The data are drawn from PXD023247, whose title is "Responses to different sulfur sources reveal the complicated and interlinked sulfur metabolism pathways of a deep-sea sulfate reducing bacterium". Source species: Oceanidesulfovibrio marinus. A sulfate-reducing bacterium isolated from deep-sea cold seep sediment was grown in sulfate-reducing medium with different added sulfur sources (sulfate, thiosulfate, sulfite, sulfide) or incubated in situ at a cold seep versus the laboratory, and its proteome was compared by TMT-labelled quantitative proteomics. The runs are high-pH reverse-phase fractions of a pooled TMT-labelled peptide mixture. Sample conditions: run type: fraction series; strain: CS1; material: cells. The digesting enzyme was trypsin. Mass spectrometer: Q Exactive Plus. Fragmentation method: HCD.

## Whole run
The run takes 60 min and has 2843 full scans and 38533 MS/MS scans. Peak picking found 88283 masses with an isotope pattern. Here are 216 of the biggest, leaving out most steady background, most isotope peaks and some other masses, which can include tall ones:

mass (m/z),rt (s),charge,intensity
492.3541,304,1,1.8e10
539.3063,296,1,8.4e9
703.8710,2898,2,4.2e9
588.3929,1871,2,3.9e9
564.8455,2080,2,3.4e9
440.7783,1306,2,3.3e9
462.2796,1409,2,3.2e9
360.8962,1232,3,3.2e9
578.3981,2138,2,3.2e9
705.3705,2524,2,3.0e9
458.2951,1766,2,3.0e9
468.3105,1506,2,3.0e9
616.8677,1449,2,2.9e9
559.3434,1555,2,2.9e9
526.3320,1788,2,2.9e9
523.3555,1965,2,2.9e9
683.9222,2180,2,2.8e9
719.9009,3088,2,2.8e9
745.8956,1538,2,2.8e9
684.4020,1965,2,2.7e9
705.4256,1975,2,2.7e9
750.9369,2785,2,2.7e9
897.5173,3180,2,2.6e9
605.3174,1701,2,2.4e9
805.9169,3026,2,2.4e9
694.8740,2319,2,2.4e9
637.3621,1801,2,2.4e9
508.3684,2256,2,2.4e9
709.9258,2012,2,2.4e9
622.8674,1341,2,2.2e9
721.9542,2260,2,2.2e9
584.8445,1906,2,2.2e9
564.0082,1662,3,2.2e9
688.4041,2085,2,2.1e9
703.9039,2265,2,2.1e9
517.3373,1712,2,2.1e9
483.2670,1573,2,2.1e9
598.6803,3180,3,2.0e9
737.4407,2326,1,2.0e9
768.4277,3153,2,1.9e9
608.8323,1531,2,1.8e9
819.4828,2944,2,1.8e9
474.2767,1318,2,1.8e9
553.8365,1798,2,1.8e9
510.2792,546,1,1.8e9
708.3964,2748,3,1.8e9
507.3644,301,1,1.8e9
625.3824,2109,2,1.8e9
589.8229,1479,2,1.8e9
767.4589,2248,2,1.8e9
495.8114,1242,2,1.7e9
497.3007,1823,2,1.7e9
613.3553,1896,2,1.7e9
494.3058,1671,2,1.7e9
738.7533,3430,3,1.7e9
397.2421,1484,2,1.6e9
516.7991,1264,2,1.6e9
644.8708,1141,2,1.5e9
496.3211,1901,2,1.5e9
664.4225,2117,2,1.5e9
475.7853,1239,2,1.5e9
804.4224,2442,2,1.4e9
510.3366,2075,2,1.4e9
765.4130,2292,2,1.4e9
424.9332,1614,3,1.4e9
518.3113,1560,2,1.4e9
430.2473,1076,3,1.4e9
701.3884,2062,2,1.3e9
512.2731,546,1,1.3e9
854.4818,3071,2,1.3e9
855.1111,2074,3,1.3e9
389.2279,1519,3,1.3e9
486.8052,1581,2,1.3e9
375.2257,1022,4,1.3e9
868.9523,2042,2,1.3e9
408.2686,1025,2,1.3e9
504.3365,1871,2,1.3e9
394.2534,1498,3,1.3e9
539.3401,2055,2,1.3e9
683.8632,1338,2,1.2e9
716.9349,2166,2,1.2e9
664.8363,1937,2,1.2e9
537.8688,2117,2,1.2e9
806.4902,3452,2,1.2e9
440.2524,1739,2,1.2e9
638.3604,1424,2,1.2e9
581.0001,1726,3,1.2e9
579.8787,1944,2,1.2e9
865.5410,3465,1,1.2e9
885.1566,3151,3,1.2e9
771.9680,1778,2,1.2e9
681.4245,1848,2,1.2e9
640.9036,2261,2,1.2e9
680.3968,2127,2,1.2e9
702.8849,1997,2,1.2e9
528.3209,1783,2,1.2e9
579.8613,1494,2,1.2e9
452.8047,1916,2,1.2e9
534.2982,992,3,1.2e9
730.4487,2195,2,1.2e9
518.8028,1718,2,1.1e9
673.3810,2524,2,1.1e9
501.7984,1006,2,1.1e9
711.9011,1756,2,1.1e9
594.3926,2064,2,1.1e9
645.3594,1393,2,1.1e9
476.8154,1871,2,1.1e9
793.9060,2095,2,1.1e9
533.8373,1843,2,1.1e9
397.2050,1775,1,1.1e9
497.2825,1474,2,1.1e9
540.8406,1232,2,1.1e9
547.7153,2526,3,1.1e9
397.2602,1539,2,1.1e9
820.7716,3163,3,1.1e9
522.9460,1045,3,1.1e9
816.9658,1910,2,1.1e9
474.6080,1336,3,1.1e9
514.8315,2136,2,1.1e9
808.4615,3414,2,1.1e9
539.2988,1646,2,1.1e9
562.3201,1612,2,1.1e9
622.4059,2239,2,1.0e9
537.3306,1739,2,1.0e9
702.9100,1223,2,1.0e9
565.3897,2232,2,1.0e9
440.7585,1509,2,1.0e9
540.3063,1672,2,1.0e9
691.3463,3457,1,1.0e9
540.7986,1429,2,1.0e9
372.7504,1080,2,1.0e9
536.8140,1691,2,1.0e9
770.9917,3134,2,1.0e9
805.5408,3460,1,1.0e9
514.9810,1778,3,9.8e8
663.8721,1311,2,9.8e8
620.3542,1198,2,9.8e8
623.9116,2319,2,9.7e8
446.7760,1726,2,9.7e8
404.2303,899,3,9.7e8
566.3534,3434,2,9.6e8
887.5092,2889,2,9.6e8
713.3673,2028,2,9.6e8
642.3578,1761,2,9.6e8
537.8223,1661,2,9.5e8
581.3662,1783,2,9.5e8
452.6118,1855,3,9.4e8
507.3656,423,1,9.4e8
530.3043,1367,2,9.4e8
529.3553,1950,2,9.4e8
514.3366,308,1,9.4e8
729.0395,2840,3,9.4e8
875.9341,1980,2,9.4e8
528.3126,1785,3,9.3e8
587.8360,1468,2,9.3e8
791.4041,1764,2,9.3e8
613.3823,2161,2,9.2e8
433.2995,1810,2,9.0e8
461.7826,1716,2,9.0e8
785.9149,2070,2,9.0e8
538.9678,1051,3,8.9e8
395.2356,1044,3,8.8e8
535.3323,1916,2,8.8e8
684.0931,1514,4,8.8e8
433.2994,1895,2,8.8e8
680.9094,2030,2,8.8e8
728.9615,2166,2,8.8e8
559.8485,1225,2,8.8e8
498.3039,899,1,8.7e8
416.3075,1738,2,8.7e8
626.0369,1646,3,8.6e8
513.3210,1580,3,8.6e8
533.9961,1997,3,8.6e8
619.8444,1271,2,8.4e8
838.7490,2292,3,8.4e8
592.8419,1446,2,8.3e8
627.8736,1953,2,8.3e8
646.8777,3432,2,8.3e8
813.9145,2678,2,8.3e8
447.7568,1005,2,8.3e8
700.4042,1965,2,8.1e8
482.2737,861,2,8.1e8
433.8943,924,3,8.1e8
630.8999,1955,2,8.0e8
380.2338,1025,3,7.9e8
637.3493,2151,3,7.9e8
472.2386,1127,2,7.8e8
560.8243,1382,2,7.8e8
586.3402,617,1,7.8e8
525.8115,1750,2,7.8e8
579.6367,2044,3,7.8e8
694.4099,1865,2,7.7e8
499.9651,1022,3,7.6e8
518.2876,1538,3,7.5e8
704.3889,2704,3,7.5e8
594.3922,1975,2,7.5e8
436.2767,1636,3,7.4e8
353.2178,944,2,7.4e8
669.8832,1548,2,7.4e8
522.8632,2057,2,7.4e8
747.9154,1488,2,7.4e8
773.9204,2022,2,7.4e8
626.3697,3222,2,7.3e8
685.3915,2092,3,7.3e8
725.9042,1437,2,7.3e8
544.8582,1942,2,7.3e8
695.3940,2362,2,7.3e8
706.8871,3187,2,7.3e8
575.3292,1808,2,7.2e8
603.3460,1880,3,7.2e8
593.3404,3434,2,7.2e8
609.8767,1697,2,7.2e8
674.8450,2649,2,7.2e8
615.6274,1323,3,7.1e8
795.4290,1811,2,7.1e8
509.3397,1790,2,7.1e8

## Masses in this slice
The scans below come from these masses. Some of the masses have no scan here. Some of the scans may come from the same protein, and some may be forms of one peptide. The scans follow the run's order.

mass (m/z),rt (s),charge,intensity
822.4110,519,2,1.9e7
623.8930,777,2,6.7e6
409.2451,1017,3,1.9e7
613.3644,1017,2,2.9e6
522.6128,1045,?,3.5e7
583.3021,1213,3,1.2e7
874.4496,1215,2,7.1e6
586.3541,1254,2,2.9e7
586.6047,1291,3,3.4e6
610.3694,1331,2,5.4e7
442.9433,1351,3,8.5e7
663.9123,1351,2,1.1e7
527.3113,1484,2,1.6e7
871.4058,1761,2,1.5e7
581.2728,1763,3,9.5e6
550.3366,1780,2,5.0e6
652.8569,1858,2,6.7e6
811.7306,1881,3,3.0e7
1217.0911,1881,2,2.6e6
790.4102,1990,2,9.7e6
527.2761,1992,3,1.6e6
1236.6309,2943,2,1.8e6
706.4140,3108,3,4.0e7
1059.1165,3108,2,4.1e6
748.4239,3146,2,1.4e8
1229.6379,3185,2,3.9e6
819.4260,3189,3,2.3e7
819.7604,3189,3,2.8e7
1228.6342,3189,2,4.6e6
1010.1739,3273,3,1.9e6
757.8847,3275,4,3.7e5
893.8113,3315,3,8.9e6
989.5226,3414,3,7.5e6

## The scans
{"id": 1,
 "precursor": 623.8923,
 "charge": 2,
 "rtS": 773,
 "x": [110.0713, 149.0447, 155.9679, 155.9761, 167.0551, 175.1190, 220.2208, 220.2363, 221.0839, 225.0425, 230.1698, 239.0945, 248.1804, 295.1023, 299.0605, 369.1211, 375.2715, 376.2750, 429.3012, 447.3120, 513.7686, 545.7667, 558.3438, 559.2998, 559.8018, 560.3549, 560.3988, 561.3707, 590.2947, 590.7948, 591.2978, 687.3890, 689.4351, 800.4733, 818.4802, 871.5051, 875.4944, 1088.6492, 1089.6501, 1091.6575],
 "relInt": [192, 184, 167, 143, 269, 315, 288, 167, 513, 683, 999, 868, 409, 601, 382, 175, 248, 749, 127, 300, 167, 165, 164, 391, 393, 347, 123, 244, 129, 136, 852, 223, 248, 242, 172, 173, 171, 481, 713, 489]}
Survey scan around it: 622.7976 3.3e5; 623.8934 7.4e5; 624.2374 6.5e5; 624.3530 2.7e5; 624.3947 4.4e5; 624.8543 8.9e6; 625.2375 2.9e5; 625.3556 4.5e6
Peaks accounted for: 230.17 (tag ion) | 376.28 (y1) | 429.30 (b2) | 447.31 (y2) | 558.34 (b3) | 560.40 (y3) | 687.39 (b4) | 689.44 (y4) | 800.47 (b5) | 818.48 (y5) | 871.51 (b6)
Match: K[TMT6plex]AEEIAK[TMT6plex] - 70% or [TMT6plex]-KAEEIAK[TMT6plex] - 10%
Protein: Type I-E CRISPR-associated protein Cas7/Cse4/CasC (cas7e, A0ABX6ND85), if the peptide is right

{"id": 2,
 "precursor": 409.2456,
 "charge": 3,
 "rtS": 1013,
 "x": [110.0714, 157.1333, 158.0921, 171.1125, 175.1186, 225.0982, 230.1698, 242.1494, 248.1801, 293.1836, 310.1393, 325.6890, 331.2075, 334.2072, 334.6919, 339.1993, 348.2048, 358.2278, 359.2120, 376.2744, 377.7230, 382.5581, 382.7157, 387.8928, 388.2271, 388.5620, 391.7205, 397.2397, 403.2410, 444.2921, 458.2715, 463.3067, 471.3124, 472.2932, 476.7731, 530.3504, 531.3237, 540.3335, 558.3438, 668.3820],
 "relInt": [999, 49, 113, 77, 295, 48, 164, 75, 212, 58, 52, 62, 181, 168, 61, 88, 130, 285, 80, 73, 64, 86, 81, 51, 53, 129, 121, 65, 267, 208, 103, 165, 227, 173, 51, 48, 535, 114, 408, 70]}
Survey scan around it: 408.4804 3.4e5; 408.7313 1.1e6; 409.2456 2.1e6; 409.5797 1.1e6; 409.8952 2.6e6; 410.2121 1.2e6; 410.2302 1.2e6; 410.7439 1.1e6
Peaks accounted for: 110.07 (imm. H) | 158.09 (y1-NH3) | 171.11 (int. LG) | 175.12 (y1) | 225.10 (int. SH) | 230.17 (tag ion) | 325.69 (y6-H2O²⁺) | 331.21 (y3) | 334.69 (y6²⁺) | 339.20 (b4-H2O²⁺) | 348.20 (b4²⁺) | 358.23 (b1) | 382.72 (b5-H2O²⁺) | 391.72 (b5²⁺) | 403.24 (precursor-H2O³⁺) | 444.29 (y4) | 471.31 (b2) | 476.77 (b7²⁺) | 530.35 (a3) | 531.32 (y5) | 540.33 (b3-H2O) | 558.34 (b3) | 668.38 (y6)
Match: [TMT6plex]-QLSHSLGVR - 99%
Protein: IclR family transcriptional regulator (DQK91_15270, A0A6P1ZGS5)

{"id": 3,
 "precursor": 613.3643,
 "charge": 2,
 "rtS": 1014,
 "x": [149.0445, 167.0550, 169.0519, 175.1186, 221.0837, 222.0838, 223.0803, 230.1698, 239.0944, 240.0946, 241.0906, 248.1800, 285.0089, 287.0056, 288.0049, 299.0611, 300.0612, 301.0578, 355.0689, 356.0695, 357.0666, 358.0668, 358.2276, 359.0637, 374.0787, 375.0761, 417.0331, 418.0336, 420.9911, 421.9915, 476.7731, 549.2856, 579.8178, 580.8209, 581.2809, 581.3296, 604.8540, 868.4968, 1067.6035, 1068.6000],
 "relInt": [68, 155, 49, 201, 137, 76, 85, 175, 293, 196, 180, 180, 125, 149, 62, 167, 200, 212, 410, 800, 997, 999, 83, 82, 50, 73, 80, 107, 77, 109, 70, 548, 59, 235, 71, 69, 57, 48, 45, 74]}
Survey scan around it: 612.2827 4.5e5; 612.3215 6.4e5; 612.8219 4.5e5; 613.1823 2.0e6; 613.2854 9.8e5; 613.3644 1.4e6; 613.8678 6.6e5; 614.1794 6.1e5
Same neutral mass as scan 2, in a different charge state and at about the same time. Recurring here: scan 2's b1, b7²⁺ and y1.
Peaks accounted for: 175.12 (y1) | 230.17 (tag ion) | 358.23 (b1) | 476.77 (b7²⁺) | 604.85 (precursor-NH3²⁺) | 868.50 (y8)
Match: [TMT6plex]-QLSHSLGVR - 90%
Protein: IclR family transcriptional regulator (DQK91_15270, A0A6P1ZGS5)

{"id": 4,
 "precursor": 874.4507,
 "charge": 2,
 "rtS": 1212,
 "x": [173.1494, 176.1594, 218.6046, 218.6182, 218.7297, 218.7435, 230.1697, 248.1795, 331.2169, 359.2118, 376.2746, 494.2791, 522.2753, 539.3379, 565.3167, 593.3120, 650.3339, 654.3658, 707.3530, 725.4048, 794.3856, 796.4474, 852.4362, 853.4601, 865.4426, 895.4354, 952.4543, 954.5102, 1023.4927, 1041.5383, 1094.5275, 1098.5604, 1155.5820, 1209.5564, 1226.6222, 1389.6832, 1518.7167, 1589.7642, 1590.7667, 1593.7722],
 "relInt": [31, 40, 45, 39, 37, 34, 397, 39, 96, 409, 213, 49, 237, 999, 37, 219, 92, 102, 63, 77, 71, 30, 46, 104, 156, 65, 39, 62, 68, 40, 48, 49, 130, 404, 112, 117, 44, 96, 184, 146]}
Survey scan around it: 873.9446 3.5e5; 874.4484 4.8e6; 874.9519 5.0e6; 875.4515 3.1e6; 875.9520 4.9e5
Peaks accounted for: 230.17 (tag ion) | 331.22 (a1) | 359.21 (b1) | 376.27 (y1) | 494.28 (a2) | 522.28 (b2) | 539.34 (y2) | 565.32 (a3) | 593.31 (b3) | 650.33 (b4) | 654.37 (y3) | 707.35 (b5) | 725.40 (y4) | 794.39 (b6) | 853.46 (y6) | 865.44 (precursor-H2O²⁺) | 895.44 (b7) | 952.45 (b8) | 954.51 (y7) | 1023.49 (b9) | 1041.54 (y8) | 1094.53 (b10) | 1098.56 (y9) | 1155.58 (y10) | 1209.56 (b11) | 1226.62 (y11) | 1389.68 (y12)
Match: [TMT6plex]-EYAGGSTGAADYK[TMT6plex] - 99%
Protein: Chromosome partitioning protein ParA (DQK91_01730, A0A6P1ZQX6)

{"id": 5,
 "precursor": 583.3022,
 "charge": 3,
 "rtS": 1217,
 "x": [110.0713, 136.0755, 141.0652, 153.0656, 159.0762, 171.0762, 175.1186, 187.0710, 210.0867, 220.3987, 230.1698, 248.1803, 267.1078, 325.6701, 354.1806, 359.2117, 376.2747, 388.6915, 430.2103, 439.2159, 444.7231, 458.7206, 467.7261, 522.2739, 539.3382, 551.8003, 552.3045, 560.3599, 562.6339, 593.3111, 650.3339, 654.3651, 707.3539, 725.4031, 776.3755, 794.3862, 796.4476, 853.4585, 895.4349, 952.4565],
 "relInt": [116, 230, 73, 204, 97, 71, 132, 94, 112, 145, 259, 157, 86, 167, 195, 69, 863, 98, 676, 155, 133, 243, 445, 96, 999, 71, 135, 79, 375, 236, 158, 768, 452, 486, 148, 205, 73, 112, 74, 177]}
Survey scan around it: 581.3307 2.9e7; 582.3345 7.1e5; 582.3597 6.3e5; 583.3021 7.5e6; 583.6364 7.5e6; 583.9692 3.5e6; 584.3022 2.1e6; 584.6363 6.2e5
The same neutral mass as scan 4, at another charge and at about the same time. Shared peaks include scan 4's b6, b7, b8, y1, y2, y3, y4 and y6.
Peaks accounted for: 136.08 (imm. Y) | 141.07 (int. TG-H2O) | 159.08 (int. TG) | 187.07 (int. AD) | 230.17 (tag ion) | 359.21 (b1) | 376.27 (y1) | 522.27 (b2) | 539.34 (y2) | 593.31 (b3) | 650.33 (b4) | 654.37 (y3) | 707.35 (b5) | 725.40 (y4) | 776.38 (b6-H2O) | 794.39 (b6) | 853.46 (y6) | 895.43 (b7) | 952.46 (b8)
Match: [TMT6plex]-EYAGGSTGAADYK[TMT6plex] - 99%
Protein: Chromosome partitioning protein ParA (DQK91_01730, A0A6P1ZQX6)

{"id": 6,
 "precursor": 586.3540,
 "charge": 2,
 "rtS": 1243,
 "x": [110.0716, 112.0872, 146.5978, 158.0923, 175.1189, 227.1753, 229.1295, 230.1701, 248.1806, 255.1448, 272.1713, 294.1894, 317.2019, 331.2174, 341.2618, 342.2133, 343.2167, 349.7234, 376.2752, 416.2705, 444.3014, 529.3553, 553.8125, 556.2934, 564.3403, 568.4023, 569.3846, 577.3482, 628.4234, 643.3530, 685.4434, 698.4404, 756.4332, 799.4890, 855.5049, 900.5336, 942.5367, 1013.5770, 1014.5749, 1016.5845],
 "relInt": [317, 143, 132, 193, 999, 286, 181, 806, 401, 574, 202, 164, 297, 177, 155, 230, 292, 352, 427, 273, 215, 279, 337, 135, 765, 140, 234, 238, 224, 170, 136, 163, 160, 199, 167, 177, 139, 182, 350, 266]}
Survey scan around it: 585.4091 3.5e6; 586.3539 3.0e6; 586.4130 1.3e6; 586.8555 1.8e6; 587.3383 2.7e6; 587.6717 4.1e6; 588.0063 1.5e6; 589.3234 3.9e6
Peaks accounted for: 112.09 (imm. R-NH3) | 158.09 (y1-NH3) | 175.12 (y1) | 230.17 (tag ion) | 255.14 (y2-NH3) | 272.17 (y2) | 317.20 (b1) | 416.27 (b2) | 529.36 (b3) | 577.35 (precursor-H2O²⁺) | 628.42 (b4) | 643.35 (y6) | 685.44 (b5) | 756.43 (y7) | 799.49 (b6) | 855.50 (y8) | 900.53 (b7)
Match: [TMT6plex]-SVIVGNTPR - 99%
Protein: Type I-E CRISPR-associated protein Cas7/Cse4/CasC (cas7e, A0ABX6ND85)

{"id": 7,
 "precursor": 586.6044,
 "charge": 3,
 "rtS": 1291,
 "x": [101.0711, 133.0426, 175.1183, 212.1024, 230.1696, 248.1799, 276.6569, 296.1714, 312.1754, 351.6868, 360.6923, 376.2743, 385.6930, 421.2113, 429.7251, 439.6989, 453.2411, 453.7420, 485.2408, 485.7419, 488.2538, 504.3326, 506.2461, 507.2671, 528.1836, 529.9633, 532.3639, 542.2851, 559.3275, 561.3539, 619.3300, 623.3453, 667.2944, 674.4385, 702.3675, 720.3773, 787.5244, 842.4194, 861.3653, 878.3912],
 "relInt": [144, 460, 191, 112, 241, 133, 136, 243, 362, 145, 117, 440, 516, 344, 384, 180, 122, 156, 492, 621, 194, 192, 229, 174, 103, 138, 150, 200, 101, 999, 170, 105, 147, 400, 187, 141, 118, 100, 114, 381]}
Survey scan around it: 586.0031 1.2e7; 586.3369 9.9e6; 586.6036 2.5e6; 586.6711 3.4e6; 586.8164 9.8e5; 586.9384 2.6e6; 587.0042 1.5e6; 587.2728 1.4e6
Peaks accounted for: 101.07 (imm. Q) | 133.04 (imm. C(cam)) | 175.12 (y1) | 230.17 (tag ion) | 439.70 (y7²⁺) | 506.25 (b2) | 507.27 (y4) | 619.33 (b3) | 667.29 (y5) | 702.37 (b4-H2O) | 720.38 (b4) | 861.37 (y7-NH3) | 878.39 (y7)
Match: [TMT6plex]-M[Oxidation]EITC[Carbamidomethyl]PNC[Carbamidomethyl]GFQR - 99%
Protein: Chromosome partitioning protein ParA (DQK91_01730, A0A6P1ZQX6)
Further peaks fit a co-eluting peptide: [TMT6plex]-HANAM[Oxidation]AQLLGQK[TMT6plex] (3+, m/z 586.00): 376.27 (y1) | 504.33 (y2) | 561.35 (y3) | 623.35 (b4) | 674.44 (y4) | 787.52 (y5)

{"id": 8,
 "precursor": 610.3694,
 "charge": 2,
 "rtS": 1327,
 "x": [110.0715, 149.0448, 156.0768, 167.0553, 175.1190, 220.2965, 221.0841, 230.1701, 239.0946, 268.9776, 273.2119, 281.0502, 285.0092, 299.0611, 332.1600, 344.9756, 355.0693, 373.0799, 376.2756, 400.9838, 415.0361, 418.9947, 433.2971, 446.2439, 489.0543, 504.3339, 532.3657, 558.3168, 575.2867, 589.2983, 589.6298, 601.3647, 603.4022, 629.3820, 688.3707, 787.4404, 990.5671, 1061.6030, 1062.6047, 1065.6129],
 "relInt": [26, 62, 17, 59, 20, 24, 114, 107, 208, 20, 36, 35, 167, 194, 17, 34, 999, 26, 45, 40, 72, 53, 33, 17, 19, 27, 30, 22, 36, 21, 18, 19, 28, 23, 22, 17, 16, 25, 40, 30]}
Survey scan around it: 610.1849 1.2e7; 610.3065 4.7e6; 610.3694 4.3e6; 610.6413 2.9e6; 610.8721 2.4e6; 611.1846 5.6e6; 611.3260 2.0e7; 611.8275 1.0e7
Peaks accounted for: 230.17 (tag ion) | 376.28 (y1) | 433.30 (y2) | 446.24 (b2) | 532.37 (y3) | 575.29 (b3) | 601.36 (precursor-H2O²⁺) | 688.37 (b4) | 787.44 (b5)
Match: [TMT6plex]-SEEIVGK[TMT6plex] - 90%
Protein: Aldo/keto reductase (DQK91_07495, A0A6P1ZMS0)

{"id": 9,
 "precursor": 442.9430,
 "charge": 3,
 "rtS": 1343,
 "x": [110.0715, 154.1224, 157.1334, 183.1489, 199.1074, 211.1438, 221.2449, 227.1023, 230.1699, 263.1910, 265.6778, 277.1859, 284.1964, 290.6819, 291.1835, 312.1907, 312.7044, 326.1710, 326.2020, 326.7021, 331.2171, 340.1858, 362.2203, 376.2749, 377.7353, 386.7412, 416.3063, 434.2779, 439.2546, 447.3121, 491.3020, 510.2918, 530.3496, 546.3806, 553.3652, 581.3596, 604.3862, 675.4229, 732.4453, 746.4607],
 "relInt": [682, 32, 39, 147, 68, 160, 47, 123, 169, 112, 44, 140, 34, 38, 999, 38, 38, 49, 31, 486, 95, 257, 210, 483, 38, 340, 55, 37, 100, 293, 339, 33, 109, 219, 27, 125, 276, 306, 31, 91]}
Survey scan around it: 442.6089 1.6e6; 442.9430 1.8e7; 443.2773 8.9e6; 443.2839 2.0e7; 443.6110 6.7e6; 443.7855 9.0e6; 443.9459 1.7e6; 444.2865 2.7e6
Peaks accounted for: 110.07 (imm. H) | 230.17 (tag ion) | 291.18 (b3²⁺) | 326.70 (b4²⁺) | 331.22 (b1) | 362.22 (b5²⁺) | 376.27 (y1) | 416.31 (a2) | 491.30 (y2) | 553.37 (a3) | 581.36 (b3) | 604.39 (y3) | 675.42 (y4) | 746.46 (y5)
Match: [TMT6plex]-TIHAALDK[TMT6plex] - 99%
Protein: Aldo/keto reductase (DQK91_07495, A0A6P1ZMS0)

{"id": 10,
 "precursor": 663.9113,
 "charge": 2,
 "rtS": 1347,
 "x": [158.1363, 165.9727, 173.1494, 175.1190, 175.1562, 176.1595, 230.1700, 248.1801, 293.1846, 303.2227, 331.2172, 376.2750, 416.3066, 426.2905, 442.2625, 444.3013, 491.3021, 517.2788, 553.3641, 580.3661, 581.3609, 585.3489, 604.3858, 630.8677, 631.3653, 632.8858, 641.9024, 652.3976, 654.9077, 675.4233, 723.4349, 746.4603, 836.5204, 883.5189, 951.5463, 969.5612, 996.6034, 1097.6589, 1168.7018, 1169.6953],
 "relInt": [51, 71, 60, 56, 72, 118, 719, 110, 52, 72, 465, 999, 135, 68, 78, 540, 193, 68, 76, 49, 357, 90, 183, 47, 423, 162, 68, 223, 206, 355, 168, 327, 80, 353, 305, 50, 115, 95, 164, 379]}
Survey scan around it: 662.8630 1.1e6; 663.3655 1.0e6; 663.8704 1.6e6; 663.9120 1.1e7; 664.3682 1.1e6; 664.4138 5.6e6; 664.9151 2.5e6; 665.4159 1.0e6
The same neutral mass as scan 9, at another charge and at about the same time. Shared peaks include scan 9's b1, b3, y1, y2, y3, y4 and y5.
Peaks accounted for: 230.17 (tag ion) | 303.22 (a1) | 331.22 (b1) | 376.28 (y1) | 416.31 (a2) | 426.29 (b2-H2O) | 442.26 (y6²⁺) | 444.30 (b2) | 491.30 (y2) | 553.36 (a3) | 581.36 (b3) | 604.39 (y3) | 652.40 (b4) | 654.91 (precursor-H2O²⁺) | 675.42 (y4) | 723.43 (b5) | 746.46 (y5) | 836.52 (b6) | 883.52 (y6) | 951.55 (b7) | 996.60 (y7)
Match: [TMT6plex]-TIHAALDK[TMT6plex] - 99%
Protein: Aldo/keto reductase (DQK91_07495, A0A6P1ZMS0)

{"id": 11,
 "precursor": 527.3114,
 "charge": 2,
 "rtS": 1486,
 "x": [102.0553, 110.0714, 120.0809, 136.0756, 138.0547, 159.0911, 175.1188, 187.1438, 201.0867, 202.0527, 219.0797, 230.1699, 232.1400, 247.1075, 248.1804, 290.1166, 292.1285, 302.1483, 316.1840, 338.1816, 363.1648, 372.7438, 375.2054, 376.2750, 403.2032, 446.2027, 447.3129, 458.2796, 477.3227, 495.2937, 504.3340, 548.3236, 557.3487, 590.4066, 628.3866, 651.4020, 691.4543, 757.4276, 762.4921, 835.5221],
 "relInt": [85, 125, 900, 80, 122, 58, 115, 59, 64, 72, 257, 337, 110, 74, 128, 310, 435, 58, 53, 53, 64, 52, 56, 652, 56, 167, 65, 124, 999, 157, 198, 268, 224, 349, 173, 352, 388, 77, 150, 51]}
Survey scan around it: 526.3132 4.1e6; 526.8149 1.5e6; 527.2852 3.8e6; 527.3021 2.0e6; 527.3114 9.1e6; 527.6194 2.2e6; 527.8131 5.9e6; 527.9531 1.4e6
Peaks accounted for: nothing assigned
Match: no peptide assigned

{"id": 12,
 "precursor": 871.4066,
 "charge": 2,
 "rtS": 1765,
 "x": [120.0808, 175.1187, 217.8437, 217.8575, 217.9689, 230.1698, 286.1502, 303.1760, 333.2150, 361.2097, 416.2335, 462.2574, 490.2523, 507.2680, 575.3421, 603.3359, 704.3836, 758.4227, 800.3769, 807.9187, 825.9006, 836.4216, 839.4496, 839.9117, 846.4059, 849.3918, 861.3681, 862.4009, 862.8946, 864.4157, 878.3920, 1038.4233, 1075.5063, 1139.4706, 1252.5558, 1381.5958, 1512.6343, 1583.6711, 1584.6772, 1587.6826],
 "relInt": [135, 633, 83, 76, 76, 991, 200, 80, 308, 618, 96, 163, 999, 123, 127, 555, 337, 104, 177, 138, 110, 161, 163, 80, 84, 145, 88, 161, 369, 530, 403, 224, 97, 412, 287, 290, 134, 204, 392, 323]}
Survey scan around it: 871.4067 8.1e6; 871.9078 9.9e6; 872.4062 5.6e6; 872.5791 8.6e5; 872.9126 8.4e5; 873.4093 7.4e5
Compared with scan 7, the neutral mass is about 15.99 Da lighter. Recurring here: that scan's y1, y4 and y7. Shifted by that mass: that scan's b2 to 490.25, b3 to 603.34, b4 to 704.38.
Peaks accounted for: 120.08 (imm. F) | 175.12 (y1) | 230.17 (tag ion) | 286.15 (y2-NH3) | 303.18 (y2) | 333.22 (a1) | 361.21 (b1) | 462.26 (a2) | 490.25 (b2) | 507.27 (y4) | 575.34 (a3) | 603.34 (b3) | 704.38 (b4) | 836.42 (a5) | 846.41 (b5-H2O) | 861.37 (y7-NH3) | 862.40 (precursor-H2O²⁺) | 862.89 (precursor-NH3²⁺) | 864.42 (b5) | 878.39 (y7) | 1038.42 (y8) | 1075.51 (b7) | 1139.47 (y9) | 1252.56 (y10) | 1381.60 (y11)
Match: [TMT6plex]-MEITC[Carbamidomethyl]PNC[Carbamidomethyl]GFQR - 99%
Protein: Chromosome partitioning protein ParA (DQK91_01730, A0A6P1ZQX6)

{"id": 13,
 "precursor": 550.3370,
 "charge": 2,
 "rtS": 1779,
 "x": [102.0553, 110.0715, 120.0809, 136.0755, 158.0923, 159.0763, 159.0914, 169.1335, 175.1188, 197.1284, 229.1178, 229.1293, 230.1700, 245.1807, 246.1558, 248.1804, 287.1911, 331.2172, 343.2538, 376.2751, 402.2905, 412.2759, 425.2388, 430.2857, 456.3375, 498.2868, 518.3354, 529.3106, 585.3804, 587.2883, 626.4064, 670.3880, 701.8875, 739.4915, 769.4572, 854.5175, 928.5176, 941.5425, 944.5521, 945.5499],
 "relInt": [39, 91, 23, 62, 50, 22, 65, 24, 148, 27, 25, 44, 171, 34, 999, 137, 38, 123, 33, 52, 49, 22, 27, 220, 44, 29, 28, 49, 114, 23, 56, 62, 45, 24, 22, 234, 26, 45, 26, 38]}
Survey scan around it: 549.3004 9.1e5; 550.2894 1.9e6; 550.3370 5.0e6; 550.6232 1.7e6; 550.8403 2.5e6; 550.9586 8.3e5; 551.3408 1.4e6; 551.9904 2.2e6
Peaks accounted for: 158.09 (y1-NH3) | 169.13 (int. VP-CO) | 175.12 (y1) | 197.13 (int. VP) | 229.12 (int. LD) | 229.13 (y2-NH3) | 230.17 (tag ion) | 246.16 (y2) | 331.22 (b1) | 402.29 (a2) | 412.28 (b2-H2O) | 425.24 (int. PVLD) | 430.29 (b2) | 626.41 (b4) | 670.39 (y6) | 739.49 (b5) | 769.46 (y7) | 854.52 (b6)
Match: [TMT6plex]-TVPVLDAR - 99%
Protein: Glycosyltransferase (E8L03_01190, A0ABX6NAK2)

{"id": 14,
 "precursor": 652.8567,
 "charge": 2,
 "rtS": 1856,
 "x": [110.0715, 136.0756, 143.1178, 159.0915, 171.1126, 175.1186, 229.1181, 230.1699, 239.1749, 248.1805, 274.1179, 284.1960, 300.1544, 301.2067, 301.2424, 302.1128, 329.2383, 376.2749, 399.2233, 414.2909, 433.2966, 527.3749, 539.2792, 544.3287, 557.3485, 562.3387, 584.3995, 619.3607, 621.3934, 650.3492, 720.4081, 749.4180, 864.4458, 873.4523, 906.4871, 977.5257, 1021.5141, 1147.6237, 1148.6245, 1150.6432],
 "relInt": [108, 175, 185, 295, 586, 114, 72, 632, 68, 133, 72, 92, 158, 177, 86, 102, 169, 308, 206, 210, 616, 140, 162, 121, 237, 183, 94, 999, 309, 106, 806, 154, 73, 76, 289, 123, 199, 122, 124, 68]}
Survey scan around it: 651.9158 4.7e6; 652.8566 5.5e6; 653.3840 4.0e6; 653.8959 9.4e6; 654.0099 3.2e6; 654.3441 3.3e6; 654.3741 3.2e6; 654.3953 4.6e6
Peaks accounted for: 143.12 (a2) | 159.09 (imm. W) | 171.11 (b2) | 229.12 (int. LD) | 230.17 (tag ion) | 274.12 (int. DW-CO) | 284.20 (b3) | 300.15 (int. ALD) | 302.11 (int. DW) | 376.27 (y1) | 399.22 (b4) | 433.30 (y2) | 544.33 (y3-H2O) | 562.34 (y3) | 619.36 (y4) | 720.41 (y5) | 906.49 (y6) | 1021.51 (y7)
Match: VALDWTGEGK[TMT6plex] - 99%
Protein: Aldo/keto reductase (DQK91_07495, A0A6P1ZMS0)

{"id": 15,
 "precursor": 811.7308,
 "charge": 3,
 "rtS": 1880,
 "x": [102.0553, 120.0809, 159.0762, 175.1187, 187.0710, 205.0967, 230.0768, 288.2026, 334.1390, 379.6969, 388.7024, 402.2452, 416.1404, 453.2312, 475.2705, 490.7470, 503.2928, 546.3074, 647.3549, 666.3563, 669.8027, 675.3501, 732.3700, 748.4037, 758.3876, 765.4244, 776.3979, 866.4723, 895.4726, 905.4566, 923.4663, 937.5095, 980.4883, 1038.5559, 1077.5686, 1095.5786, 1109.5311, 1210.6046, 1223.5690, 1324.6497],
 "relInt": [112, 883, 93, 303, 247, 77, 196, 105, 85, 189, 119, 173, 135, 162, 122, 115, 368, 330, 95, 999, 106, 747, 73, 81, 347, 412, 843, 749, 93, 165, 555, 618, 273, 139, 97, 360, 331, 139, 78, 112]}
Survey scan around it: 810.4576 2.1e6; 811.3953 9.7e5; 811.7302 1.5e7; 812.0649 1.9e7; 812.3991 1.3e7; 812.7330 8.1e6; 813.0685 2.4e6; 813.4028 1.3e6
Peaks accounted for: 102.06 (imm. E) | 120.08 (imm. F) | 159.08 (int. GT) | 175.12 (y1) | 187.07 (int. GE) | 205.10 (int. FG) | 230.08 (int. ND) | 288.20 (y2) | 334.14 (int. FGE) | 402.25 (y3) | 416.14 (int. GEND) | 475.27 (b3) | 503.29 (y4) | 546.31 (b4) | 647.35 (a5) | 666.36 (y5) | 675.35 (b5) | 748.40 (y6-NH3) | 758.39 (b6-H2O) | 765.42 (y6) | 776.40 (b6) | 866.47 (y7) | 895.47 (a7) | 905.46 (b7-H2O) | 923.47 (b7) | 937.51 (y8) | 980.49 (b8) | 1038.56 (y9) | 1077.57 (y10-H2O) | 1095.58 (y10) | 1109.53 (b9) | 1210.60 (y11) | 1223.57 (b10) | 1324.65 (y12)
Match: [TMT6plex]-GSTAETFGENDGTATVYTNIR - 99%
Protein: ABC transporter substrate-binding protein (E8L03_18660, A0ABX6NM77)

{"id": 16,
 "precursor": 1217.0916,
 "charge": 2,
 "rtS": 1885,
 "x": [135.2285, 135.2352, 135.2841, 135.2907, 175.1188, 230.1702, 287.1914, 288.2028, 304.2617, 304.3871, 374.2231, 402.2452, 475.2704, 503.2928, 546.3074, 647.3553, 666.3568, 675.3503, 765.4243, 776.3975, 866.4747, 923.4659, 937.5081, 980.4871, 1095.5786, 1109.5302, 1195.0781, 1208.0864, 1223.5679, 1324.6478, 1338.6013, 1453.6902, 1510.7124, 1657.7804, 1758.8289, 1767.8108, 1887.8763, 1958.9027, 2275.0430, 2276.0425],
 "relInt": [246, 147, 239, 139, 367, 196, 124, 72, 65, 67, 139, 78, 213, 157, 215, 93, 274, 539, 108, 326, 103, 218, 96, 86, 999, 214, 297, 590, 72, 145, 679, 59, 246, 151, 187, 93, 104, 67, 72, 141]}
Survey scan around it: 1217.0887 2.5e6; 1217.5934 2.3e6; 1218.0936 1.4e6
The same neutral mass as scan 15, in a different charge state and at about the same time. Shared peaks include scan 15's y3, y4, y5, y6, y7, y8, y10 and y12.
Peaks accounted for: 175.12 (y1) | 230.17 (tag ion) | 287.19 (b1) | 288.20 (y2) | 374.22 (b2) | 402.25 (y3) | 475.27 (b3) | 503.29 (y4) | 546.31 (b4) | 647.36 (a5) | 666.36 (y5) | 675.35 (b5) | 765.42 (y6) | 776.40 (b6) | 866.47 (y7) | 923.47 (b7) | 937.51 (y8) | 980.49 (b8) | 1095.58 (y10) | 1109.53 (b9) | 1208.09 (precursor-H2O²⁺) | 1223.57 (b10) | 1324.65 (y12) | 1338.60 (b11) | 1453.69 (y13) | 1510.71 (y14) | 1657.78 (y15) | 1758.83 (y16) | 1767.81 (b16) | 1887.88 (y17) | 1958.90 (y18)
Match: [TMT6plex]-GSTAETFGENDGTATVYTNIR - 99%
Protein: ABC transporter substrate-binding protein (E8L03_18660, A0ABX6NM77)

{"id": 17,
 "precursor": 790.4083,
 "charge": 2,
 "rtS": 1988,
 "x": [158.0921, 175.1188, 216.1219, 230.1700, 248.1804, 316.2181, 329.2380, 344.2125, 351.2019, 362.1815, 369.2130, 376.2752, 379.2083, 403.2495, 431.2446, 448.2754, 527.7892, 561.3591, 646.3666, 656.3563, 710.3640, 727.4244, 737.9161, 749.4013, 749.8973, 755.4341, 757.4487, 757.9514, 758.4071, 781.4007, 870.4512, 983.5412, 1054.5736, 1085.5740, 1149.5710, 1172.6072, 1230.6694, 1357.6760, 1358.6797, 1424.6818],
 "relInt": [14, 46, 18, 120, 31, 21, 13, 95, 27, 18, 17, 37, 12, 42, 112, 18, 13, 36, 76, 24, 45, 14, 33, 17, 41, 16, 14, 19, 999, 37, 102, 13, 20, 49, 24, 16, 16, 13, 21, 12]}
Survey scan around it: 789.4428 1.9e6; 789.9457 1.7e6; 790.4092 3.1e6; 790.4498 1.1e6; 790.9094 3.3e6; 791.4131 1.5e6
Peaks accounted for: 158.09 (y1-NH3) | 175.12 (y1) | 230.17 (tag ion) | 316.22 (a1) | 344.21 (b1) | 362.18 (y3-NH3) | 379.21 (y3) | 403.25 (a2) | 431.24 (b2) | 646.37 (y6-CH4SO) | 656.36 (b5) | 710.36 (y6) | 758.41 (precursor-CH4SO²⁺) | 781.40 (precursor-H2O²⁺) | 870.45 (b7) | 983.54 (b8) | 1054.57 (b9) | 1085.57 (y11-CH4SO) | 1149.57 (y11) | 1172.61 (y12-CH4SO)
Match: [TMT6plex]-NSPGAVDIAM[Oxidation]FGR - 99%
Protein: Type I-E CRISPR-associated protein Cas7/Cse4/CasC (cas7e, A0ABX6ND85)

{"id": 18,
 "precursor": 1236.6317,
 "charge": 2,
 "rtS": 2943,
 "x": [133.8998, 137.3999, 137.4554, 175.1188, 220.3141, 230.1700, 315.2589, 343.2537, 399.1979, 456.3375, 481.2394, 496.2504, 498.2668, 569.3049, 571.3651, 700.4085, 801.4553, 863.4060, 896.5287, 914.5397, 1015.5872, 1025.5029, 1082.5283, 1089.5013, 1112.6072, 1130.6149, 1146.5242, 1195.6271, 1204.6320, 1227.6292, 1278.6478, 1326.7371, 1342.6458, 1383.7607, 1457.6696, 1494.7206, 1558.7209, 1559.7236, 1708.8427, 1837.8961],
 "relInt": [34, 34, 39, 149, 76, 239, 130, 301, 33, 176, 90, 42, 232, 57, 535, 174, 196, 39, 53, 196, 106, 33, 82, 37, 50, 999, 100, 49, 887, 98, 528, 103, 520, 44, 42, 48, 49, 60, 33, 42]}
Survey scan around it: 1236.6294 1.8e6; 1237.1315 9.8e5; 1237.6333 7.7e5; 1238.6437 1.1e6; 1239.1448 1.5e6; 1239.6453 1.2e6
Peaks accounted for: 175.12 (y1) | 230.17 (tag ion) | 315.26 (a1) | 343.25 (b1) | 456.34 (b2) | 481.24 (y4-NH3) | 498.27 (y4) | 569.30 (y5) | 571.37 (b3) | 700.41 (b4) | 801.46 (b5) | 863.41 (y7) | 896.53 (b6-H2O) | 914.54 (b6) | 1015.59 (b7) | 1025.50 (y9-CH4SO) | 1082.53 (y10-CH4SO) | 1089.50 (y9) | 1112.61 (b8-H2O) | 1130.61 (b8) | 1146.52 (y10) | 1204.63 (precursor-CH4SO²⁺) | 1227.63 (precursor-H2O²⁺) | 1278.65 (y12-CH4SO) | 1326.74 (b10) | 1342.65 (y12) | 1383.76 (b11) | 1457.67 (y13) | 1494.72 (y14-CH4SO) | 1558.72 (y14) | 1559.72 (y14 M+1) | 1708.84 (y16-CH4SO) | 1837.90 (y17-CH4SO)
Match: [TMT6plex]-ILDETITDPVGPEFM[Oxidation]APPER - 99%
Protein: Aldo/keto reductase (DQK91_07495, A0A6P1ZMS0)

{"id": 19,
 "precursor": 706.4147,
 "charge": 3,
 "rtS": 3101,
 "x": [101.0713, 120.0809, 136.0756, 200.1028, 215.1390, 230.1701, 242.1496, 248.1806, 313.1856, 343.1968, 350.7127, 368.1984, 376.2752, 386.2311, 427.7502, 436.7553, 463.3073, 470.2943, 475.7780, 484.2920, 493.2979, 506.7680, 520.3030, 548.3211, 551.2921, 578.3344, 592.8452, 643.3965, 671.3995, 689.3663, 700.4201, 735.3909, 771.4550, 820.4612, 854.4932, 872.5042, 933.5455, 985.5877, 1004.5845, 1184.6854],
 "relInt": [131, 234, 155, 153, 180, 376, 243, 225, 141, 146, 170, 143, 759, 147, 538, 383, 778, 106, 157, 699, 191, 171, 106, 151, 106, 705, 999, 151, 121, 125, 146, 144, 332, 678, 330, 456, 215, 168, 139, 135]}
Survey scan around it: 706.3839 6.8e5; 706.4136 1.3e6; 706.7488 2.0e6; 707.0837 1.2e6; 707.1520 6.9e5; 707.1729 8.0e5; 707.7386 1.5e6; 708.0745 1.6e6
Peaks accounted for: 101.07 (imm. Q) | 200.10 (int. QA) | 215.14 (int. LT) | 230.17 (tag ion) | 242.15 (int. LQ) | 313.19 (int. LQA) | 343.20 (int. LTQ) | 376.28 (y1) | 463.31 (y2) | 578.33 (y3) | 643.40 (b4) | 689.37 (y4-H2O) | 700.42 (b5) | 771.46 (b6) | 820.46 (y5) | 854.49 (b7-H2O) | 872.50 (b7) | 933.55 (y6) | 985.59 (b8) | 1004.58 (y7) | 1184.69 (b10)
Match: [TMT6plex]-ALTQGATLQAILEDSK[TMT6plex] - 99%
Protein: Type I-E CRISPR-associated protein Cas7/Cse4/CasC (cas7e, A0ABX6ND85)

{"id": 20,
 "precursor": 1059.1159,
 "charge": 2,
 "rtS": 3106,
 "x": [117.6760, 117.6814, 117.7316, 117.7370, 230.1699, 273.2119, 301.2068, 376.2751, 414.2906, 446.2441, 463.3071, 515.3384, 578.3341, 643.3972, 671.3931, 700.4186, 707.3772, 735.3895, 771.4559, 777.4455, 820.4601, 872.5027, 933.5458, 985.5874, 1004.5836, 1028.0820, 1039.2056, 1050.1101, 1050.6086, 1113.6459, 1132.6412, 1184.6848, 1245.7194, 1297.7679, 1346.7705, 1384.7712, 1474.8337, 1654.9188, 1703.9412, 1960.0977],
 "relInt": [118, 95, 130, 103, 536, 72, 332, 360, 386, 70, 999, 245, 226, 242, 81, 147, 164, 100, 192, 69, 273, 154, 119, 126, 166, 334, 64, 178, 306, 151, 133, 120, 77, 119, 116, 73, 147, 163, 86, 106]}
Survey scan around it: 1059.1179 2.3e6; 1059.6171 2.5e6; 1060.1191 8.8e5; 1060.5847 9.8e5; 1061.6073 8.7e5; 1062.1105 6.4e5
The same neutral mass as scan 19, in a different charge state and at about the same time. Shared peaks include scan 19's b8, b10, y1, y2, y3, y5, y6 and y7.
Peaks accounted for: 230.17 (tag ion) | 273.21 (a1) | 301.21 (b1) | 376.28 (y1) | 414.29 (b2) | 463.31 (y2) | 515.34 (b3) | 578.33 (y3) | 643.40 (b4) | 700.42 (b5) | 707.38 (y4) | 771.46 (b6) | 820.46 (y5) | 872.50 (b7) | 933.55 (y6) | 985.59 (b8) | 1004.58 (y7) | 1050.11 (precursor-H2O²⁺) | 1050.61 (precursor-NH3²⁺) | 1113.65 (b9) | 1132.64 (y8) | 1184.68 (b10) | 1245.72 (y9) | 1297.77 (b11) | 1346.77 (y10) | 1474.83 (y12) | 1654.92 (b14) | 1703.94 (y14)
Match: [TMT6plex]-ALTQGATLQAILEDSK[TMT6plex] - 99%
Protein: Type I-E CRISPR-associated protein Cas7/Cse4/CasC (cas7e, A0ABX6ND85)

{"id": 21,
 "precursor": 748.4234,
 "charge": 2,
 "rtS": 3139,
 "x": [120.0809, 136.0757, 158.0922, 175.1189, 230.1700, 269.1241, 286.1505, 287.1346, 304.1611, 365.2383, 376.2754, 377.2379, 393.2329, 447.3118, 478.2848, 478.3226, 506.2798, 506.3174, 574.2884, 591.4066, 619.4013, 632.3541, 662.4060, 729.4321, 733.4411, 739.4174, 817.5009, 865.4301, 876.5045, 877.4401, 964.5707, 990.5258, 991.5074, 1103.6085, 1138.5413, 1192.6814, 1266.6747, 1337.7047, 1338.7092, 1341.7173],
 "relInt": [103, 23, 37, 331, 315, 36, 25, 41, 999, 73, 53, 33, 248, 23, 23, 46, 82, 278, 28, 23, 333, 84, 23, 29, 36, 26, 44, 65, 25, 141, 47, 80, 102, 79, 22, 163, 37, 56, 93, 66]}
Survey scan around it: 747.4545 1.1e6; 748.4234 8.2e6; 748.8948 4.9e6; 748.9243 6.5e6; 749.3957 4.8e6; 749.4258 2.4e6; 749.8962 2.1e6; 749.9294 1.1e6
Peaks accounted for: 120.08 (imm. F) | 136.08 (imm. Y) | 158.09 (y1-NH3) | 175.12 (y1) | 230.17 (tag ion) | 286.15 (y2-H2O) | 287.13 (y2-NH3) | 304.16 (y2) | 365.24 (a1) | 393.23 (b1) | 478.32 (a2) | 506.32 (b2) | 574.29 (int. PTFLD) | 591.41 (a3) | 619.40 (b3) | 739.42 (precursor-H2O²⁺) | 817.50 (b5) | 877.44 (y7) | 964.57 (b6) | 990.53 (y8) | 1103.61 (y9) | 1192.68 (b8)
Match: [TMT6plex]-YILPTFLDER - 99%
Protein: Chromosome partitioning protein ParA (DQK91_01730, A0A6P1ZQX6)
Further peaks fit a co-eluting peptide: [TMT6plex]-FEPFDMAALAR (2+, m/z 748.89): 506.28 (b2) | 632.35 (y6) | 865.43 (b5) | 991.51 (y9) | 1138.54 (b8)

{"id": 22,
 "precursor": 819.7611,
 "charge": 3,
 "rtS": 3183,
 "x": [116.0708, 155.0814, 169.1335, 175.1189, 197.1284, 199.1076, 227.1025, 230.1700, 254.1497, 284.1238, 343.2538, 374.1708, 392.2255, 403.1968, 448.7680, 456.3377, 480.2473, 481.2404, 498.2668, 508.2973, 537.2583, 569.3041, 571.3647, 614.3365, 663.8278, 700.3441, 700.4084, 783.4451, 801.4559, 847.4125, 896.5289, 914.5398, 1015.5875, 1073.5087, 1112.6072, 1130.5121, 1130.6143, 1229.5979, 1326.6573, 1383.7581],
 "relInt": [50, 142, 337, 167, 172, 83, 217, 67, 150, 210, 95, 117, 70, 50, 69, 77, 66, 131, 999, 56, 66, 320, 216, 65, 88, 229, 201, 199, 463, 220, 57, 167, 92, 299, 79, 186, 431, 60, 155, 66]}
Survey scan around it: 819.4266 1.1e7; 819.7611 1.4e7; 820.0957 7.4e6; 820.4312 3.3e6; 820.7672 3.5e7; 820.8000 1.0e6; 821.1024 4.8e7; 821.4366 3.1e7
Peaks accounted for: 155.08 (int. GP) | 169.13 (int. PV-CO) | 175.12 (y1) | 197.13 (int. PV) | 199.11 (int. PE-CO) | 227.10 (int. PE) | 230.17 (tag ion) | 254.15 (int. PVG) | 284.12 (int. GPE) | 343.25 (b1) | 374.17 (int. PEF) | 456.34 (b2) | 480.25 (int. PVGPE) | 481.24 (y4-NH3) | 498.27 (y4) | 537.26 (y9²⁺) | 569.30 (y5) | 571.36 (b3) | 663.83 (y12²⁺) | 700.34 (y6) | 700.41 (b4) | 783.45 (b5-H2O) | 801.46 (b5) | 847.41 (y7) | 896.53 (b6-H2O) | 914.54 (b6) | 1015.59 (b7) | 1073.51 (y9) | 1112.61 (b8-H2O) | 1130.61 (b8) | 1229.60 (y11) | 1326.66 (y12) | 1383.76 (b11)
Match: [TMT6plex]-ILDETITDPVGPEFMAPPER isolated at M+1 - 99%
Protein: Aldo/keto reductase (DQK91_07495, A0A6P1ZMS0)

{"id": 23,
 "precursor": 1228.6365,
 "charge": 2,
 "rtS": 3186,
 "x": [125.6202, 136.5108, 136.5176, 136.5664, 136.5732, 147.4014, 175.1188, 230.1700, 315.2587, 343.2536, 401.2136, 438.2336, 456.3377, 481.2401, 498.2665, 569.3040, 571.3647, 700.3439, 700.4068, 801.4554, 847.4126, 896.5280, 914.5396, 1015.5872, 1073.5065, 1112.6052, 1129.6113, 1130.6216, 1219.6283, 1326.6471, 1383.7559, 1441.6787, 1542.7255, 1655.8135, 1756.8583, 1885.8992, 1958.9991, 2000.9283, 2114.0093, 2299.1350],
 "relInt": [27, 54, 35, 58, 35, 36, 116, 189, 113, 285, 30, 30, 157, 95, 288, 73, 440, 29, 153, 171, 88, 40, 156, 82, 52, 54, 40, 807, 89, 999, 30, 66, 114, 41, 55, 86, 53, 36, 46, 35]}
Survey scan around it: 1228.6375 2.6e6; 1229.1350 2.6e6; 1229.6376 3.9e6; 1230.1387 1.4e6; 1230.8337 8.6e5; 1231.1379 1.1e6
Compared with scan 18, the neutral mass is about 15.99 Da lighter. Recurring here: scan 18's b5, b6, b7, b8, b11, y1, y4 and y5. Moved by the same mass: that scan's y7 to 847.41, y9 to 1073.51, y12 to 1326.65, y13 to 1441.68, y14 to 1542.73.
Peaks accounted for: 175.12 (y1) | 230.17 (tag ion) | 315.26 (a1) | 343.25 (b1) | 401.21 (y3) | 456.34 (b2) | 481.24 (y4-NH3) | 498.27 (y4) | 569.30 (y5) | 571.36 (b3) | 700.34 (y6) | 700.41 (b4) | 801.46 (b5) | 847.41 (y7) | 896.53 (b6-H2O) | 914.54 (b6) | 1015.59 (b7) | 1073.51 (y9) | 1112.61 (b8-H2O) | 1130.62 (b8) | 1219.63 (precursor-H2O²⁺) | 1326.65 (y12) | 1383.76 (b11) | 1441.68 (y13) | 1542.73 (y14) | 1655.81 (y15) | 1756.86 (y16) | 1885.90 (y17) | 1959.00 (b16) | 2000.93 (y18) | 2114.01 (y19)
Match: [TMT6plex]-ILDETITDPVGPEFMAPPER - 99%
Protein: Aldo/keto reductase (DQK91_07495, A0A6P1ZMS0)

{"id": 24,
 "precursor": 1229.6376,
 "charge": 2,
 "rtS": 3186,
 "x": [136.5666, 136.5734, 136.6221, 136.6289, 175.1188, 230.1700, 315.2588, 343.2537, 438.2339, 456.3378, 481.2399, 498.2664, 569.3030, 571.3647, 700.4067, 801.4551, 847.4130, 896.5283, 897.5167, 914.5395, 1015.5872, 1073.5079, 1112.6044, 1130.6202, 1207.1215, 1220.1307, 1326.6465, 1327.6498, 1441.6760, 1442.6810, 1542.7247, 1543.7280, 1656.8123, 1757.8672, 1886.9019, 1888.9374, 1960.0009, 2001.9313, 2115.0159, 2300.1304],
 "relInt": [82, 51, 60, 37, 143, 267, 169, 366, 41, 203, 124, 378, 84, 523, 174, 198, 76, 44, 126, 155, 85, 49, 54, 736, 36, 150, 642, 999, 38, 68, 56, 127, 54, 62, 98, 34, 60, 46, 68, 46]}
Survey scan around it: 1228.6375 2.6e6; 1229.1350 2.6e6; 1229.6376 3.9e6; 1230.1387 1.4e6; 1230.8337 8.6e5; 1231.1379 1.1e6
Peaks accounted for: 175.12 (y1) | 230.17 (tag ion) | 315.26 (a1) | 343.25 (b1) | 456.34 (b2) | 481.24 (y4-NH3) | 498.27 (y4) | 569.30 (y5) | 571.36 (b3) | 700.41 (b4) | 801.46 (b5) | 847.41 (y7) | 896.53 (b6-H2O) | 914.54 (b6) | 1015.59 (b7) | 1073.51 (y9) | 1112.60 (b8-H2O) | 1130.62 (b8) | 1326.65 (y12) | 1327.65 (y12 M+1) | 1441.68 (y13) | 1442.68 (y13 M+1) | 1542.72 (y14) | 1543.73 (y14 M+1)
Match: [TMT6plex]-ILDETITDPVGPEFMAPPER isolated at M+2 - 99%
Protein: Aldo/keto reductase (DQK91_07495, A0A6P1ZMS0)

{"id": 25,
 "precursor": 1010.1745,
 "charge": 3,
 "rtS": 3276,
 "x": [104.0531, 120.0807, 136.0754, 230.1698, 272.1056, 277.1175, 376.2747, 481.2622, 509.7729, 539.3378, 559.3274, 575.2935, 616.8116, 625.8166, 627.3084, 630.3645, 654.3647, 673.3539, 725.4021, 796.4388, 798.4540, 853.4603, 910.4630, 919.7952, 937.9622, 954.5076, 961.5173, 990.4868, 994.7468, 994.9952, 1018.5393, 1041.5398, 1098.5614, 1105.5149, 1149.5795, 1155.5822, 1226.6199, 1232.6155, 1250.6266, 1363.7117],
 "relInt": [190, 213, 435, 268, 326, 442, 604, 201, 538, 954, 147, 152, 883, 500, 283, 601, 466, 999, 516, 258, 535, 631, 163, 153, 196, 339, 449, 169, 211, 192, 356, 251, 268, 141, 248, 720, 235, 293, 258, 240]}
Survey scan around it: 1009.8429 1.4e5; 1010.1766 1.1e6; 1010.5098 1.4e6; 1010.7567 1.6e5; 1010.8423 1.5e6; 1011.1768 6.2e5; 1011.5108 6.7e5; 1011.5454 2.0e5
Compared with scan 4, the neutral mass is about 1280.61 Da heavier. Shared peaks include scan 4's y3, y4, y6, y7, y8, y9, y10 and y11.
Peaks accounted for: 104.05 (imm. M) | 120.08 (imm. F) | 136.08 (imm. Y) | 230.17 (tag ion) | 277.12 (int. FE) | 376.27 (y1) | 539.34 (y2) | 559.33 (b3) | 630.36 (b4) | 654.36 (y3) | 725.40 (y4) | 796.44 (y5) | 798.45 (b6) | 853.46 (y6) | 954.51 (y7) | 961.52 (b7) | 1018.54 (b8) | 1041.54 (y8) | 1098.56 (y9) | 1149.58 (b9) | 1155.58 (y10) | 1226.62 (y11) | 1232.62 (b10-H2O) | 1250.63 (b10) | 1363.71 (b11)
Match: [TMT6plex]-LSEAPAYGMTIFEYAGGSTGAADYK[TMT6plex] - 99%
Protein: Chromosome partitioning protein ParA (DQK91_01730, A0A6P1ZQX6)

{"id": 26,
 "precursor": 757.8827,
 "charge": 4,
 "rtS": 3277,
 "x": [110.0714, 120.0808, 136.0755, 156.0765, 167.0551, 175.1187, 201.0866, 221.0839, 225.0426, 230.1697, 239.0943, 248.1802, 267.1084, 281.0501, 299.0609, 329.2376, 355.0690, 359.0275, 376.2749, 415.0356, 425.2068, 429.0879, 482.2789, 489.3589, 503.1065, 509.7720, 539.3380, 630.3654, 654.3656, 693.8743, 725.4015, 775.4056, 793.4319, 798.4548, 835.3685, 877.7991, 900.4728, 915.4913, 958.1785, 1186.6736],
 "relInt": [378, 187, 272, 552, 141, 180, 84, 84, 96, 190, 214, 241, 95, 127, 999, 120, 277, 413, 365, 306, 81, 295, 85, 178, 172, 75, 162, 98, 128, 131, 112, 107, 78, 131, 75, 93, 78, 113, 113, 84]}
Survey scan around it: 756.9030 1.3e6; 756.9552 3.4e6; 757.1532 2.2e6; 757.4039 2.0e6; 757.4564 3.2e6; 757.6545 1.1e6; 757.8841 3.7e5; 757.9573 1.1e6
The same neutral mass as scan 25, in a different charge state and at about the same time. Recurring here: scan 25's b4, b6, y1, y2, y3 and y4.
Peaks accounted for: 120.08 (imm. F) | 136.08 (imm. Y) | 230.17 (tag ion) | 376.27 (y1) | 539.34 (y2) | 630.37 (b4) | 654.37 (y3) | 725.40 (y4) | 798.45 (b6)
Match: [TMT6plex]-LSEAPAYGMTIFEYAGGSTGAADYK[TMT6plex] - 90%
Protein: Chromosome partitioning protein ParA (DQK91_01730, A0A6P1ZQX6)

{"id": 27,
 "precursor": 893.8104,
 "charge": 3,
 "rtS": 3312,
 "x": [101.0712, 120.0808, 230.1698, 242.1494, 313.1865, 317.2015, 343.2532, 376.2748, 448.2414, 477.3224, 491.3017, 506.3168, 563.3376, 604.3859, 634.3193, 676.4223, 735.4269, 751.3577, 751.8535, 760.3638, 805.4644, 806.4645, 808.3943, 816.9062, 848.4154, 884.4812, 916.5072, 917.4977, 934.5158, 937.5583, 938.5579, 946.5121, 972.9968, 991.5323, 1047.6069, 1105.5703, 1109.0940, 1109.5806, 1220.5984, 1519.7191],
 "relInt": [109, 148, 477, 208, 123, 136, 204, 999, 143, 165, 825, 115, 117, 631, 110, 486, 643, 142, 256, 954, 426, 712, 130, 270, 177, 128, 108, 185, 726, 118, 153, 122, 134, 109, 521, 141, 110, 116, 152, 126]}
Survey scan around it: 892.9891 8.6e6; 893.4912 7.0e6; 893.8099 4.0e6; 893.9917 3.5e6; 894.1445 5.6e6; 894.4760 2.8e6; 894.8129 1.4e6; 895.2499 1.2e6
Peaks accounted for: 101.07 (imm. Q) | 230.17 (tag ion) | 242.15 (int. QI) | 313.19 (int. IQA) | 343.25 (b1) | 376.27 (y1) | 491.30 (y2) | 506.32 (b2) | 563.34 (b3) | 604.39 (y3) | 676.42 (b4) | 735.43 (y4) | 805.46 (b5) | 806.46 (y5) | 917.50 (y6-NH3) | 934.52 (b6) | 991.53 (b7) | 1047.61 (y7) | 1105.57 (b8) | 1220.60 (b9) | 1519.72 (b12)
Match: [TMT6plex]-IYGIEEGNDGNQIIQAMIDK[TMT6plex] - 99%
Protein: ABC transporter substrate-binding protein (E8L03_18660, A0ABX6NM77)

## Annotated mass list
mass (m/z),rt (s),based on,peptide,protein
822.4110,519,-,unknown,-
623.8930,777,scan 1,K[TMT6plex]AEEIAK[TMT6plex] (uncertain),"cas7e, if the peptide is right"
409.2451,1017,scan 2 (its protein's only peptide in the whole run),[TMT6plex]-QLSHSLGVR,IclR family transcriptional regulator (A0A6P1ZGS5) (rests on one peptide)
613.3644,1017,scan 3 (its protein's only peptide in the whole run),[TMT6plex]-QLSHSLGVR,IclR family transcriptional regulator (A0A6P1ZGS5) (rests on one peptide)
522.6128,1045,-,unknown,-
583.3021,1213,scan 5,[TMT6plex]-EYAGGSTGAADYK[TMT6plex],Chromosome partitioning protein ParA (A0A6P1ZQX6)
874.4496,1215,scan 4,[TMT6plex]-EYAGGSTGAADYK[TMT6plex],Chromosome partitioning protein ParA (A0A6P1ZQX6)
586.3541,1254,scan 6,[TMT6plex]-SVIVGNTPR,cas7e
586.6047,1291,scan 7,[TMT6plex]-M[Oxidation]EITC[Carbamidomethyl]PNC[Carbamidomethyl]GFQR,Chromosome partitioning protein ParA (A0A6P1ZQX6)
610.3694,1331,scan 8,[TMT6plex]-SEEIVGK[TMT6plex],Aldo/keto reductase (A0A6P1ZMS0)
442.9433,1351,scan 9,[TMT6plex]-TIHAALDK[TMT6plex],Aldo/keto reductase (A0A6P1ZMS0)
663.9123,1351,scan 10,[TMT6plex]-TIHAALDK[TMT6plex],Aldo/keto reductase (A0A6P1ZMS0)
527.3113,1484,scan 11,unknown,-
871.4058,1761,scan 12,[TMT6plex]-MEITC[Carbamidomethyl]PNC[Carbamidomethyl]GFQR,Chromosome partitioning protein ParA (A0A6P1ZQX6)
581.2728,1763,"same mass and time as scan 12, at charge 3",[TMT6plex]-MEITC[Carbamidomethyl]PNC[Carbamidomethyl]GFQR,Chromosome partitioning protein ParA (A0A6P1ZQX6)
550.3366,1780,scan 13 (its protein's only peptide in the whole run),[TMT6plex]-TVPVLDAR,Glycosyltransferase (A0ABX6NAK2) (rests on one peptide)
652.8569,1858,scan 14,VALDWTGEGK[TMT6plex],Aldo/keto reductase (A0A6P1ZMS0)
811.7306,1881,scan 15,[TMT6plex]-GSTAETFGENDGTATVYTNIR,ABC transporter substrate-binding protein (A0ABX6NM77)
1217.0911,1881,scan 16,[TMT6plex]-GSTAETFGENDGTATVYTNIR,ABC transporter substrate-binding protein (A0ABX6NM77)
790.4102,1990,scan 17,[TMT6plex]-NSPGAVDIAM[Oxidation]FGR,cas7e
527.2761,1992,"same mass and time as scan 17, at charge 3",[TMT6plex]-NSPGAVDIAM[Oxidation]FGR,cas7e
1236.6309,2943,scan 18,[TMT6plex]-ILDETITDPVGPEFM[Oxidation]APPER,Aldo/keto reductase (A0A6P1ZMS0)
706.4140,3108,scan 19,[TMT6plex]-ALTQGATLQAILEDSK[TMT6plex],cas7e
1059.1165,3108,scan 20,[TMT6plex]-ALTQGATLQAILEDSK[TMT6plex],cas7e
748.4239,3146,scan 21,[TMT6plex]-YILPTFLDER,Chromosome partitioning protein ParA (A0A6P1ZQX6)
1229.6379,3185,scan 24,[TMT6plex]-ILDETITDPVGPEFMAPPER isolated at M+2,Aldo/keto reductase (A0A6P1ZMS0)
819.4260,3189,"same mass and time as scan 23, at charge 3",[TMT6plex]-ILDETITDPVGPEFMAPPER,Aldo/keto reductase (A0A6P1ZMS0)
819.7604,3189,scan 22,[TMT6plex]-ILDETITDPVGPEFMAPPER isolated at M+1,Aldo/keto reductase (A0A6P1ZMS0)
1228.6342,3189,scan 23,[TMT6plex]-ILDETITDPVGPEFMAPPER,Aldo/keto reductase (A0A6P1ZMS0)
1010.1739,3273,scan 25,[TMT6plex]-LSEAPAYGMTIFEYAGGSTGAADYK[TMT6plex],Chromosome partitioning protein ParA (A0A6P1ZQX6)
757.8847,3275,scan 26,[TMT6plex]-LSEAPAYGMTIFEYAGGSTGAADYK[TMT6plex],Chromosome partitioning protein ParA (A0A6P1ZQX6)
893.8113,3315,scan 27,[TMT6plex]-IYGIEEGNDGNQIIQAMIDK[TMT6plex],ABC transporter substrate-binding protein (A0ABX6NM77)
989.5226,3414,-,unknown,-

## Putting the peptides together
- Scans 4, 5, 7, 12, 21, 25 and 26: 4 peptides of Chromosome partitioning protein ParA (DQK91_01730, A0A6P1ZQX6). These scans cover residues 1-12, 214-223 and 252-276 of its 292 residues.
- Scans 6, 17, 19 and 20: 3 peptides of Type I-E CRISPR-associated protein Cas7/Cse4/CasC (cas7e, A0ABX6ND85). These scans cover residues 28-36, 76-91 and 192-204 of its 390 residues. Scan 1 may belong here too.
- Scans 8, 9, 10, 14, 18, 22, 23 and 24: 4 peptides of Aldo/keto reductase (DQK91_07495, A0A6P1ZMS0). These scans cover residues 39-46, 62-68, 85-94 and 309-328 of its 329 residues.
- Scans 15, 16 and 27: 2 peptides of ABC transporter substrate-binding protein (E8L03_18660, A0ABX6NM77). These scans cover residues 146-165 and 218-238 of its 318 residues.